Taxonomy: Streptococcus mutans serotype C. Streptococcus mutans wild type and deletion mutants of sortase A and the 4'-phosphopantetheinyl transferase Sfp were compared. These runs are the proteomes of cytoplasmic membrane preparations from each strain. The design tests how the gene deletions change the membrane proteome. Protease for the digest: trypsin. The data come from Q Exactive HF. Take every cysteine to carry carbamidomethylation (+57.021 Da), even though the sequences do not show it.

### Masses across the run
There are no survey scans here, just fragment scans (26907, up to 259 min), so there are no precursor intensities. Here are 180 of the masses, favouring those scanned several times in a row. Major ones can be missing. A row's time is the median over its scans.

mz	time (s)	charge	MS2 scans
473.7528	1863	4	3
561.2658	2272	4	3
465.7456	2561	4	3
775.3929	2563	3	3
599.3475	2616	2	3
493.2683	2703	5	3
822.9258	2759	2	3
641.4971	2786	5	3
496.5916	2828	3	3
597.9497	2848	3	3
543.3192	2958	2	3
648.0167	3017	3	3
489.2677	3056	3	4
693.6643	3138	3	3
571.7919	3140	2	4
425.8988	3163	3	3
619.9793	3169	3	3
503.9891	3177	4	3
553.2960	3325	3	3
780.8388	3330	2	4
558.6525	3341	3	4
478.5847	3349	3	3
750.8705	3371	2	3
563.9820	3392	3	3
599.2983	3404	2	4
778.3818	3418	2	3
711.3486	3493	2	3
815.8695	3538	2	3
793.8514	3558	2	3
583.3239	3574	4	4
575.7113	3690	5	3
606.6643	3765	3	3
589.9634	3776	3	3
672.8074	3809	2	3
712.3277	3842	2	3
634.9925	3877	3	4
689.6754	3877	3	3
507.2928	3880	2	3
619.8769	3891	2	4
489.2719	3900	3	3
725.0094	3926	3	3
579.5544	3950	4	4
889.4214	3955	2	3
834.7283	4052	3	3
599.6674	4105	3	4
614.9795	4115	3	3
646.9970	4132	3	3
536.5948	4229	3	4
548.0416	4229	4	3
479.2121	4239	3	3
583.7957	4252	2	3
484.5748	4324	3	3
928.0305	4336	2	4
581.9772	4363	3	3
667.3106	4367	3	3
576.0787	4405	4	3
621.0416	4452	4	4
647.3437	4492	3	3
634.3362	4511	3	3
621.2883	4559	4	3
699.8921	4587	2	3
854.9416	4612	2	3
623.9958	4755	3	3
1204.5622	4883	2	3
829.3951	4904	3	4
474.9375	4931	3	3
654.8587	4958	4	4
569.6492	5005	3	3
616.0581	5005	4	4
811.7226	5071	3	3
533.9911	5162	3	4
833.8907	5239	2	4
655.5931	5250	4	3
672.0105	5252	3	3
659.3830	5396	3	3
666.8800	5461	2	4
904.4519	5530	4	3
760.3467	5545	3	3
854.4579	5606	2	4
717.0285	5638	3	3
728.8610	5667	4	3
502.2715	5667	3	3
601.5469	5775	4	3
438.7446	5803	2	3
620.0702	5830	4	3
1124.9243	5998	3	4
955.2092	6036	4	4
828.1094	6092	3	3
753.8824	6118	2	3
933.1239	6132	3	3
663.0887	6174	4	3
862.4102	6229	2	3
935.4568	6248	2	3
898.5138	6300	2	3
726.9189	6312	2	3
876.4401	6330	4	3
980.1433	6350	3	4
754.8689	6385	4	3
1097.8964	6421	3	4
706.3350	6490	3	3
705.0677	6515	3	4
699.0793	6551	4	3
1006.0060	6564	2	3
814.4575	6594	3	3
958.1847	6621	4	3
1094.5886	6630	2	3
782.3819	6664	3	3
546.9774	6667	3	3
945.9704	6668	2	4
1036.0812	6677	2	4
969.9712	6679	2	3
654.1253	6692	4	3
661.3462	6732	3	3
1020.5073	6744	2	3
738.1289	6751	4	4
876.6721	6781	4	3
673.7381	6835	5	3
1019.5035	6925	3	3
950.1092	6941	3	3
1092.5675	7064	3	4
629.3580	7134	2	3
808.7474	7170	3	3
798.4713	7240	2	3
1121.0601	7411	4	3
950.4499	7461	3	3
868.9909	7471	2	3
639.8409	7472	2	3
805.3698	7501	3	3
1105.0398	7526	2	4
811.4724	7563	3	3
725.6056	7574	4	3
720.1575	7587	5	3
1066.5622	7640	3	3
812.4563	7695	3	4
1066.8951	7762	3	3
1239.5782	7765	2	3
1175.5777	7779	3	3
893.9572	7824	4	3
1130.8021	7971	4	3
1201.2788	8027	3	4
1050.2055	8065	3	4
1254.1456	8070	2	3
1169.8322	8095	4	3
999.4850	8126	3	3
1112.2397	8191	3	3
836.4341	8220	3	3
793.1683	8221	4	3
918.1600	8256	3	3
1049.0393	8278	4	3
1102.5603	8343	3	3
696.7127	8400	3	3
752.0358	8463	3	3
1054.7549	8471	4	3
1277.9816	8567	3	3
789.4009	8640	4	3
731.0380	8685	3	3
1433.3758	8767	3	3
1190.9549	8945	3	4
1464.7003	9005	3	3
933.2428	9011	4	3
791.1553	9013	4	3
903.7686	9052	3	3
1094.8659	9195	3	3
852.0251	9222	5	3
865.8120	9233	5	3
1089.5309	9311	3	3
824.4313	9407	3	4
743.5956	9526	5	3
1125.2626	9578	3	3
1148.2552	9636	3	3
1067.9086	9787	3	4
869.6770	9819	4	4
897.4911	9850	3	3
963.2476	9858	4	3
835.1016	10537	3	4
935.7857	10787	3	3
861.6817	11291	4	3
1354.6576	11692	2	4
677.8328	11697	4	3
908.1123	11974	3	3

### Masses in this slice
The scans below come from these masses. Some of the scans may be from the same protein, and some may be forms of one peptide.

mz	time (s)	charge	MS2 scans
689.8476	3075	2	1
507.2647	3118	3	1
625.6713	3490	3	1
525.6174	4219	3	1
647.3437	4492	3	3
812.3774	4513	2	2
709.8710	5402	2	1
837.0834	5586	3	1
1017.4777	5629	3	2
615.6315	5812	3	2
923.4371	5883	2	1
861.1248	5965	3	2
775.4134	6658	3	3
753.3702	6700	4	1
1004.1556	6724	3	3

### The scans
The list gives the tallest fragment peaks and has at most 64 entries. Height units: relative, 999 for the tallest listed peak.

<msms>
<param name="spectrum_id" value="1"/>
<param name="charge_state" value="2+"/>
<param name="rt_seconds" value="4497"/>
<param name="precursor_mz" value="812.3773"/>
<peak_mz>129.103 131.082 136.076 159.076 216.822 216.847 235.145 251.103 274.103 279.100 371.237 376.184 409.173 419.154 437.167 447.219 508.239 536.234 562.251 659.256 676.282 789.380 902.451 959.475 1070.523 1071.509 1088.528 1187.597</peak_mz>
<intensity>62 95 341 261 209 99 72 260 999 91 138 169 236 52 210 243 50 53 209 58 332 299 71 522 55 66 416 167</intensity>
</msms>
Ions assigned:
b3: 274.103
y9: 959.475
y10: 1088.528
Y immonium: 136.076
y6: 676.282
y7: 789.380
b2: 159.076
int. DY-28: 251.103
y4: 447.219
a4: 409.173
b4: 437.167
y5: 562.251
y3: 376.184
y11: 1187.597
a2: 131.082
int. DY: 279.100
y8: 902.451
y10-17: 1071.509
y1-18: 129.103
y6-17: 659.256
y10-18: 1070.523
b5: 536.234
b4-18: 419.154
a5: 508.239
Best hit: SADYVEGLINDANDK
Chance of being right: 99%
Source protein: NADP-dependent glyceraldehyde-3-phosphate dehydrogenase (gapN, Q59931)

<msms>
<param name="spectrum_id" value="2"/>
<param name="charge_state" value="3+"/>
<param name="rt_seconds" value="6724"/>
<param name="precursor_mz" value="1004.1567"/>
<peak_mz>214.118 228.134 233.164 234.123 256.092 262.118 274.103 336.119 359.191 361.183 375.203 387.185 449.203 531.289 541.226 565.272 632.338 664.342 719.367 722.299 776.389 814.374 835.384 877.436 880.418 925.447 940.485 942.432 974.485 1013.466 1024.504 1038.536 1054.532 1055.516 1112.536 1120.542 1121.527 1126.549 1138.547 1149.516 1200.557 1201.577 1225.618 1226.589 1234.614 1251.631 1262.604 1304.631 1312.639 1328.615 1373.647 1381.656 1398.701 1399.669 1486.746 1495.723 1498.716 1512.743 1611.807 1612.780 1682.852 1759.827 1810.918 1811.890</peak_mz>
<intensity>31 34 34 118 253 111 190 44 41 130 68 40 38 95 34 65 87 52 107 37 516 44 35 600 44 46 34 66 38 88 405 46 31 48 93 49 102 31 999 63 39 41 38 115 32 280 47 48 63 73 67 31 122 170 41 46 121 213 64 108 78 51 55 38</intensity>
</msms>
Ions assigned:
y11: 1138.547
y9: 877.436
y8: 776.389
y10: 1024.504
y12: 1251.631
b3-18: 256.092
y14: 1512.743
b3: 274.103
y3: 361.183
y13: 1398.701
b14: 1498.716
int. NF-28: 234.123
int. NF: 262.118
y7: 719.367
y11-17: 1121.527
y5: 531.289
y6: 632.338
y16: 1682.852
b12: 1328.615
int. NFI: 375.203
y15: 1611.807
y24^2: 1312.639
y17: 1810.918
b16: 1759.827
y11-18: 1120.542
y14-17: 1495.723
int. GDY: 336.119
b16^2: 880.418
a4: 359.191
b4: 387.185
b11: 1200.557
y18^2: 974.485
int. IGDY: 449.203
b7: 722.299
b8: 835.384
b6-18: 541.226
int. IN: 228.134
y12-17: 1234.614
int. VN: 214.118
Best hit: GSEIGDYIVEHQAVNFINFTGSTGIGER
Chance of being right: 99%
Source protein: NADP-dependent glyceraldehyde-3-phosphate dehydrogenase (gapN, Q59931)

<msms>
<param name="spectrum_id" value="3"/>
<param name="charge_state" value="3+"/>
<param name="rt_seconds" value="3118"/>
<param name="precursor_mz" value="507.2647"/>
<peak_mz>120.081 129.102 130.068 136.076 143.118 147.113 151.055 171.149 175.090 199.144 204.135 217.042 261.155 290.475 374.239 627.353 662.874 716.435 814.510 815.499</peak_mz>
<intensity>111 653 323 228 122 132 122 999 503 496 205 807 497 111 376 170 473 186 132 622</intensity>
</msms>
Ions assigned:
y1-18: 129.102
a2: 175.090
y3: 261.155
y4: 374.239
y2: 204.135
y1: 147.113
Best hit: MAGMRPIM[Oxidation]LELGGK
Chance of being right: 45%
Close rivals: MAGM[Oxidation]RPIMLELGGK (25%); M[Oxidation]AGMRPIMLELGGK (20%)
Source protein: NADP-dependent glyceraldehyde-3-phosphate dehydrogenase (gapN, Q59931)

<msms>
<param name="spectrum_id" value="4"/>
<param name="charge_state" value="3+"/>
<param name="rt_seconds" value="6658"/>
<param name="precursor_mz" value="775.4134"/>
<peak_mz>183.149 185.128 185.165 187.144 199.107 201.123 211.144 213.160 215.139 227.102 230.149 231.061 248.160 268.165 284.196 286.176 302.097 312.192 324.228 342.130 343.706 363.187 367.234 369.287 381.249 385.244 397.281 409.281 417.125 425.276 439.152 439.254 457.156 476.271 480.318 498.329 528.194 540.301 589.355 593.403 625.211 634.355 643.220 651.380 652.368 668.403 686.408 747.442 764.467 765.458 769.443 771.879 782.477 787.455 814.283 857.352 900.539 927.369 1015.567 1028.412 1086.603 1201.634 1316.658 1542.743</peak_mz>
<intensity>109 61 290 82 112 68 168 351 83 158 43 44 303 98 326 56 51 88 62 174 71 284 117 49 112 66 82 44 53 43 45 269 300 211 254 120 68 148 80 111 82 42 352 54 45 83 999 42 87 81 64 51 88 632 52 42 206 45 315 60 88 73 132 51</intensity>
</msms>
Ions assigned:
y6: 686.408
y7: 787.455
int. PEDDAD: 643.220
b2: 213.160
b3: 284.196
y9: 1015.567
y2: 248.160
int. PEDD: 457.156
a2: 185.165
y3: 363.187
int. PLID: 439.254
b5-18: 480.318
y4: 476.271
y8: 900.539
int. PED: 342.130
int. PL: 211.144
int. PE: 227.102
int. PLIDT: 540.301
y12: 1316.658
b5: 498.329
int. TP: 199.107
b6-18: 593.403
int. PL-28: 183.149
b8: 782.477
int. ITP: 312.192
y10: 1086.603
b8-18: 764.467
y6-18: 668.403
int. LT: 215.139
int. LT-28: 187.144
b4: 397.281
y5: 589.355
y11: 1201.634
y6^2: 343.706
int. PEDDA: 528.194
int. LTIG: 385.244
y7-18: 769.443
int. PLI: 324.228
int. LA: 185.128
y5-18^2: 286.176
int. DDAD: 417.125
y14^2: 771.879
y14: 1542.743
int. DDA: 302.097
a4: 369.287
int. DD: 231.061
y2-18: 230.149
int. ITPL: 425.276
Best hit: VLALTIGNPEDDADITPLIDTK
Chance of being right: 99%
Source protein: NADP-dependent glyceraldehyde-3-phosphate dehydrogenase (gapN, Q59931)

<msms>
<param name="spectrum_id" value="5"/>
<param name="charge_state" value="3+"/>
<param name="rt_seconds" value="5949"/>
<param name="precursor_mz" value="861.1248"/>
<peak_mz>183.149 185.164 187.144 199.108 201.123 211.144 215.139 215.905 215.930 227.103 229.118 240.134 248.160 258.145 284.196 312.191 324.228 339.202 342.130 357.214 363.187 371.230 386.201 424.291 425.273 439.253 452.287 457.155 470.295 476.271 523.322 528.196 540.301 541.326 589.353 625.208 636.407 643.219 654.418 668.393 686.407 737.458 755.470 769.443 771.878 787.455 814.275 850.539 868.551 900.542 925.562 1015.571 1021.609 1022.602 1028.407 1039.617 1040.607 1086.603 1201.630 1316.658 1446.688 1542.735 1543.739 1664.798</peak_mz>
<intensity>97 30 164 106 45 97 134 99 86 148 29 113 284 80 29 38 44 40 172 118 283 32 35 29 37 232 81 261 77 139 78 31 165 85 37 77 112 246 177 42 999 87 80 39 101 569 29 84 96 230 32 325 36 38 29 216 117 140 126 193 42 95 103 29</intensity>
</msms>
Relative to scan 4, the neutral mass is about 257.13 Da heavier. Shared peaks include scan 4's y7, y8, y9, y10, y11, y12, y14 and y14^2. Shifted by that mass: that scan's b2 to 470.295 (b4 here), b4 to 654.418 (b6 here), b5 to 755.470 (b7 here), b8 to 1039.617 (b10 here).
Ions assigned:
y6: 686.407
y7: 787.455
y9: 1015.571
y2: 248.160
y3: 363.187
int. PEDD: 457.155
int. PEDDAD: 643.219
int. PLID: 439.253
y8: 900.542
b10: 1039.617
y12: 1316.658
b6: 654.418
int. PED: 342.130
int. PLIDT: 540.301
int. LT-28: 187.144
int. PE: 227.103
y10: 1086.603
y4: 476.271
int. LT: 215.139
y11: 1201.630
b3: 357.214
b2-18: 240.134
b6-18: 636.407
int. TP: 199.108
y14 M+1: 1543.739
y14^2: 771.878
int. PL-28: 183.149
int. PL: 211.144
b8: 868.551
y14: 1542.735
b7-18: 737.458
b8-18: 850.539
b4-18: 452.287
b2: 258.145
b7: 755.470
b5-18: 523.322
b4: 470.295
int. DI-28: 201.123
int. PLI: 324.228
y6-18: 668.393
b3-18: 339.202
y7-18: 769.443
int. ITP: 312.191
y5: 589.353
int. ITPL: 425.273
b10-18: 1021.609
int. TIGN: 386.201
b9: 925.562
int. PEDDA: 528.196
int. VLA: 284.196
int. DI: 229.118
b16-17: 1664.798
Best hit: EKVLALTIGNPEDDADITPLIDTK
Chance of being right: 99%
Source protein: NADP-dependent glyceraldehyde-3-phosphate dehydrogenase (gapN, Q59931)

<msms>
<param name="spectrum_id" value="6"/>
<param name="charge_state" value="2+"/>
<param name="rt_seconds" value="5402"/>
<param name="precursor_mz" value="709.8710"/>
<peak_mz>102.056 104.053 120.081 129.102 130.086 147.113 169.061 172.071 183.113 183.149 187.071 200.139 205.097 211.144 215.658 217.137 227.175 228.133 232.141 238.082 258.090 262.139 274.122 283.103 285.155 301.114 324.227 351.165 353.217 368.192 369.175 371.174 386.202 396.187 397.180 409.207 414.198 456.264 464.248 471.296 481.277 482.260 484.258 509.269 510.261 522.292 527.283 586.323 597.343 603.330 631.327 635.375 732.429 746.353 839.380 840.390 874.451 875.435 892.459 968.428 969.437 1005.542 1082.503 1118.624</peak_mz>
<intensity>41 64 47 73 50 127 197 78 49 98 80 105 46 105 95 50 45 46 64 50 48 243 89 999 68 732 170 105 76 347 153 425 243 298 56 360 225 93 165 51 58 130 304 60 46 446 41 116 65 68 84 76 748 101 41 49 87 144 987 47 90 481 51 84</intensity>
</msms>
Ions assigned:
b3-18: 283.103
y7: 892.459
y6: 732.429
b3: 301.114
y8: 1005.542
y4: 522.292
int. ICP: 371.174
y3: 409.207
int. LICP: 484.258
b4-18: 396.187
y2: 262.139
a4: 386.202
b4: 414.198
b2-18: 169.061
int. PIL: 324.227
y7-17: 875.435
y1: 147.113
int. PILFD: 586.323
int. PI: 211.144
int. NL-28: 200.139
int. PI-28: 183.149
int. IC: 274.122
y7-18: 874.451
y9: 1118.624
b2: 187.071
int. GN: 172.071
y5: 635.375
y1-18: 129.102
int. GNL: 285.155
b5-18: 509.269
int. PILF: 471.296
y1-17: 130.086
int. CP: 258.090
F immonium: 120.081
int. NL: 228.133
int. LI: 227.175
b5: 527.283
a1: 102.056
Best hit: EGNLICPILFDK
Chance of being right: 99%
Source protein: NADP-dependent glyceraldehyde-3-phosphate dehydrogenase (gapN, Q59931)

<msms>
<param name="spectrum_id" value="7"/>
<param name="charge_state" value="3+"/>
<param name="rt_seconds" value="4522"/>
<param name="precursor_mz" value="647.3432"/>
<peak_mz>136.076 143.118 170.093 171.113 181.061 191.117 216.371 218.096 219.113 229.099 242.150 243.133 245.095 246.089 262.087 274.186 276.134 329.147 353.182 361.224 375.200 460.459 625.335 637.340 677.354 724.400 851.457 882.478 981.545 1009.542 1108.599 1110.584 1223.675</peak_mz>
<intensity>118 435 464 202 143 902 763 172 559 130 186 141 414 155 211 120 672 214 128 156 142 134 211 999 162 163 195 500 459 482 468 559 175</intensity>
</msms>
Ions assigned:
a2: 191.117
b3: 276.134
b2: 219.113
y10: 1110.584
y8: 882.478
y9: 981.545
int. AEQ: 329.147
y5: 625.335
int. GIA: 242.150
y11: 1223.675
y6: 724.400
y3: 375.200
Best hit: AFGIAEQLEVGTVHINNK
Chance of being right: 99%
Source protein: NADP-dependent glyceraldehyde-3-phosphate dehydrogenase (gapN, Q59931)

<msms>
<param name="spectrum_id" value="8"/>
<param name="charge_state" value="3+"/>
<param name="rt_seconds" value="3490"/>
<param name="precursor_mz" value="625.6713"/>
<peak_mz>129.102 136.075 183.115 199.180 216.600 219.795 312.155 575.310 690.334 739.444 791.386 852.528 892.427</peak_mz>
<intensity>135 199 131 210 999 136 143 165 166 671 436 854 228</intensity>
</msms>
Ions assigned:
b7: 852.528
b6: 739.444
y7: 791.386
y8: 892.427
a2: 199.180
y6: 690.334
y5: 575.310
y1-18: 129.102
Best hit: IINRLELMTTDSNNLK
Chance of being right: 90%
Source protein: DUF1797 family protein (SMU_564, Q8DVC8)

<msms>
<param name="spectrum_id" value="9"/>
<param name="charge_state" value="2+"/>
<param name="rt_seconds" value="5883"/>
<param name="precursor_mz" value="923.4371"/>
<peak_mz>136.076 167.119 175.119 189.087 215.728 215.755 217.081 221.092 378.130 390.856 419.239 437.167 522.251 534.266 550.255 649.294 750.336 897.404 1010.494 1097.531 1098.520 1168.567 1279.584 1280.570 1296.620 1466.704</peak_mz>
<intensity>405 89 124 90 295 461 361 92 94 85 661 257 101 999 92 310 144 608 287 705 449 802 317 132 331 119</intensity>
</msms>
Ions assigned:
y4: 534.266
y10: 1168.567
y9: 1097.531
y3: 419.239
y7: 897.404
Y immonium: 136.076
b2: 217.081
y11: 1296.620
y11-17: 1279.584
y5: 649.294
y8: 1010.494
b4: 437.167
y6: 750.336
y1: 175.119
y13: 1466.704
a5: 522.251
int. N[Deamidated]DF: 378.130
int. YG: 221.092
b5: 550.255
a2: 189.087
Best hit: SEYGLQASIFTN[Deamidated]DFPR
Chance of being right: 99%
Source protein: NADP-dependent glyceraldehyde-3-phosphate dehydrogenase (gapN, Q59931)

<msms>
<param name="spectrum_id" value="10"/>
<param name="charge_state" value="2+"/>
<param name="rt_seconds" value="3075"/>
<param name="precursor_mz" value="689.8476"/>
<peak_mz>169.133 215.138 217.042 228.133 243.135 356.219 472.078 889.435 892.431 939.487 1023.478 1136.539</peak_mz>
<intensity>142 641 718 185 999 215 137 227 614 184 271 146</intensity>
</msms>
Relative to scan 8, the neutral mass is about 496.31 Da lighter. The peaks in common include that scan's y8. Shifted by that mass: that scan's b6 to 243.135 (b2 here), b7 to 356.219 (b3 here).
Ions assigned:
b2: 243.135
a2: 215.138
y8: 892.431
y9: 1023.478
b3: 356.219
int. NL: 228.133
Best hit: LELMTTDSNNLK
Chance of being right: 90%
Source protein: DUF1797 family protein (SMU_564, Q8DVC8)

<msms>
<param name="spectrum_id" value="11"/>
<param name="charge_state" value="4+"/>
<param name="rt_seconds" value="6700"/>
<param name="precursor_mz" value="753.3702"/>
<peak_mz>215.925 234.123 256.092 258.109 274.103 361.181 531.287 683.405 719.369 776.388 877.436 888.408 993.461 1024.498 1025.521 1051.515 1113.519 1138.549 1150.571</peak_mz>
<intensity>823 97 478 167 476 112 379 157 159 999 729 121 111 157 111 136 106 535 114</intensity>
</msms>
Same neutral mass as scan 2, at another charge and at about the same time. Recurring here: scan 2's b3, y3, y5, y7, y8, y9, y10 and y11.
Ions assigned:
y8: 776.388
y9: 877.436
y11: 1138.549
b3-18: 256.092
b3: 274.103
y5: 531.287
y7: 719.369
y10: 1024.498
y3: 361.181
Best hit: GSEIGDYIVEHQAVNFINFTGSTGIGER
Chance of being right: 90%
Source protein: NADP-dependent glyceraldehyde-3-phosphate dehydrogenase (gapN, Q59931)

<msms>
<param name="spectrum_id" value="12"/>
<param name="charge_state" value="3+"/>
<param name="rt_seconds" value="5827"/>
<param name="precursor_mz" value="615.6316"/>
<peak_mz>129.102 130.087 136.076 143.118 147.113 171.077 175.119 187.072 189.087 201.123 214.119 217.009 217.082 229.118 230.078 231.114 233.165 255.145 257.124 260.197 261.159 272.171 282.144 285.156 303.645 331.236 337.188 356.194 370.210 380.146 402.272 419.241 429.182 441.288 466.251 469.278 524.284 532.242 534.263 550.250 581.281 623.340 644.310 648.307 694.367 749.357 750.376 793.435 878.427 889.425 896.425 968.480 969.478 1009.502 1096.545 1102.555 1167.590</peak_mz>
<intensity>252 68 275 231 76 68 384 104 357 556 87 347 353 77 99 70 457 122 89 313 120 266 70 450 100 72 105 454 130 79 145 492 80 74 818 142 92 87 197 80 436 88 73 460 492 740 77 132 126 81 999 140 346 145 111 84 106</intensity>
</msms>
Compared with scan 9, this peptide measures about 0.99 Da lighter. Recurring here: that scan's b2, b5, y1, y3 and y4. Moved by the same mass: that scan's y5 to 648.307, y7 to 896.425, y8 to 1009.502, y10 to 1167.590.
Ions assigned:
y7: 896.425
b7: 749.357
int. SI: 201.123
y3: 419.241
y5: 648.307
int. IF-28: 233.165
y1: 175.119
a2: 189.087
b2: 217.082
Y immonium: 136.076
y2: 272.171
y4: 534.263
y8: 1009.502
int. GLQA: 370.210
y7-18: 878.427
y2-17: 255.145
int. IF: 261.159
b10: 1096.545
y10: 1167.590
int. ND: 230.078
b5-18: 532.242
b5: 550.250
b3: 380.146
Best hit: SEYGLQASIFTNDFPR
Chance of being right: 99%
Source protein: NADP-dependent glyceraldehyde-3-phosphate dehydrogenase (gapN, Q59931)

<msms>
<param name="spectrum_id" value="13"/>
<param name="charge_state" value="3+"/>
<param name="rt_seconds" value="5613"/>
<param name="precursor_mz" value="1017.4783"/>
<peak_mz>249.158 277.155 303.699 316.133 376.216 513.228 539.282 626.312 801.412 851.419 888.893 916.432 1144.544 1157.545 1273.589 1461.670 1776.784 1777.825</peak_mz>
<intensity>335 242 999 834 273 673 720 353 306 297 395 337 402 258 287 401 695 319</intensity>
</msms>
Ions assigned:
int. PAM[Oxidation]: 316.133
y5: 539.282
y16: 1776.784
int. PASGAE: 513.228
y10: 1144.544
y13: 1461.670
y16^2: 888.893
y8: 916.432
a2: 249.158
b18: 1777.825
y7: 801.412
y11: 1273.589
y4: 376.216
b12-18: 1157.545
b2: 277.155
Best hit: IYEPASGAELGSVPAM[Oxidation]STEEVDYVYASAK
Chance of being right: 90%
Source protein: NADP-dependent glyceraldehyde-3-phosphate dehydrogenase (gapN, Q59931)

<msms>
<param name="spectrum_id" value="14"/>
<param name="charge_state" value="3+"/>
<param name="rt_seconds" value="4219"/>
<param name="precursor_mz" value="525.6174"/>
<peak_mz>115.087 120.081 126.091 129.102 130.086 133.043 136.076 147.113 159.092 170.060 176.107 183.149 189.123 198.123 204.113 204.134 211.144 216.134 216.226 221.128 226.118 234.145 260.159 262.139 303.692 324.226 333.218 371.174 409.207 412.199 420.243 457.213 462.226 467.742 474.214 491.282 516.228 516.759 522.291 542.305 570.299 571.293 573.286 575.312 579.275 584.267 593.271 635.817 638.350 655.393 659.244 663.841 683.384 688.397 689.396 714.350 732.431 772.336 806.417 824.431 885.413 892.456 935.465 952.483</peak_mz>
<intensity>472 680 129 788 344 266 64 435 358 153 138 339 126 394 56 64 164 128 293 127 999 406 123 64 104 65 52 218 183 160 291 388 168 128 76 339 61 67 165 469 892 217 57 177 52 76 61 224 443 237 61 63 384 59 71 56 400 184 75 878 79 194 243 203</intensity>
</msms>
Against scan 6, the neutral mass is about 156.10 Da heavier. The peaks in common include scan 6's y1, y2, y3, y4, y6 and y7. Shifted by that mass: that scan's b3 to 457.213 (b4 here), b4 to 570.299 (b5 here), b5 to 683.384 (b6 here).
Ions assigned:
b5: 570.299
y1-18: 129.102
F immonium: 120.081
a5: 542.305
y1: 147.113
y6: 732.431
b4: 457.213
b6: 683.384
y1-17: 130.086
C(cam) immonium: 133.043
int. ICP: 371.174
y7: 892.456
y3: 409.207
b10-17^2: 575.312
b8-17^2: 462.226
y4: 522.291
int. PIL: 324.226
y2: 262.139
Best hit: REGNLICPILFDK
Chance of being right: 99%
Source protein: NADP-dependent glyceraldehyde-3-phosphate dehydrogenase (gapN, Q59931)

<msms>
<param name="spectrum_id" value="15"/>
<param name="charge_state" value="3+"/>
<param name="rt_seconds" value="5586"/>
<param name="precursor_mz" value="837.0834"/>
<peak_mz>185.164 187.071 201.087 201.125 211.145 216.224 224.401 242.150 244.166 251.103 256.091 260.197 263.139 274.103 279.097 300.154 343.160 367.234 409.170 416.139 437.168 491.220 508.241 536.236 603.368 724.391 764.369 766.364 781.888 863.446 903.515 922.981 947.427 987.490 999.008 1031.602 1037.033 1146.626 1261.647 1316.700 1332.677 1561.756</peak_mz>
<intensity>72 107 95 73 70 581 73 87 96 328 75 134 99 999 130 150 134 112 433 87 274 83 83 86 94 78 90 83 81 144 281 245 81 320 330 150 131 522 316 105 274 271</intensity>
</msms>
Against scan 1, this peptide measures about 885.49 Da heavier. Shared peaks include scan 1's b3, b4 and b5. Shifted by that mass: that scan's y3 to 1261.647 (y12 here), y6 to 1561.756 (y15 here).
Ions assigned:
b3: 274.103
y11: 1146.626
a4: 409.170
int. DY-28: 251.103
y19^2: 987.490
y12: 1261.647
y9: 903.515
y13: 1332.677
b4: 437.168
y15: 1561.756
y18^2: 922.981
int. EGL: 300.154
y10: 1031.602
int. IND: 343.160
y2: 260.197
y20^2: 1037.033
int. DY: 279.097
int. AD: 187.071
int. YV: 263.139
y5: 603.368
int. NDAN[Deamidated]: 416.139
b5: 536.236
a5: 508.241
b3-18: 256.091
Best hit: SADYVEGLINDAN[Deamidated]DKGATALTEIK
Chance of being right: 95%
Source protein: a variant or close relative of NADP-dependent glyceraldehyde-3-phosphate dehydrogenase (gapN, Q59931)

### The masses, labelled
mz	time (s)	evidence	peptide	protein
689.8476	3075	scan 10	LELMTTDSNNLK	DUF1797 family protein (Q8DVC8)
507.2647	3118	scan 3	MAGMRPIM[Oxidation]LELGGK (site uncertain)	gapN
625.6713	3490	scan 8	IINRLELMTTDSNNLK	DUF1797 family protein (Q8DVC8)
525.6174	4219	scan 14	REGNLICPILFDK	gapN
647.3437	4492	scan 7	AFGIAEQLEVGTVHINNK	gapN
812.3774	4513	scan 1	SADYVEGLINDANDK	gapN
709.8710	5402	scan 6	EGNLICPILFDK	gapN
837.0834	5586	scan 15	SADYVEGLINDAN[Deamidated]DKGATALTEIK	a variant or close relative of gapN
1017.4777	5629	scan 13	IYEPASGAELGSVPAM[Oxidation]STEEVDYVYASAK	gapN
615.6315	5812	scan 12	SEYGLQASIFTNDFPR	gapN
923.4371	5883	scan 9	SEYGLQASIFTN[Deamidated]DFPR	gapN
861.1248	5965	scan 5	EKVLALTIGNPEDDADITPLIDTK	gapN
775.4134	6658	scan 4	VLALTIGNPEDDADITPLIDTK	gapN
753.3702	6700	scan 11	GSEIGDYIVEHQAVNFINFTGSTGIGER	gapN
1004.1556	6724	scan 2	GSEIGDYIVEHQAVNFINFTGSTGIGER	gapN

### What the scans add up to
- Scans 1, 2, 3, 4, 5, 6, 7, 9, 11, 12, 13, 14 and 15: 11 peptides of NADP-dependent glyceraldehyde-3-phosphate dehydrogenase (gapN, Q59931) or of its close relatives.
- Scans 8 and 10: 2 peptides of DUF1797 family protein (SMU_564, Q8DVC8). These scans cover residues 8-23 of its 76 residues.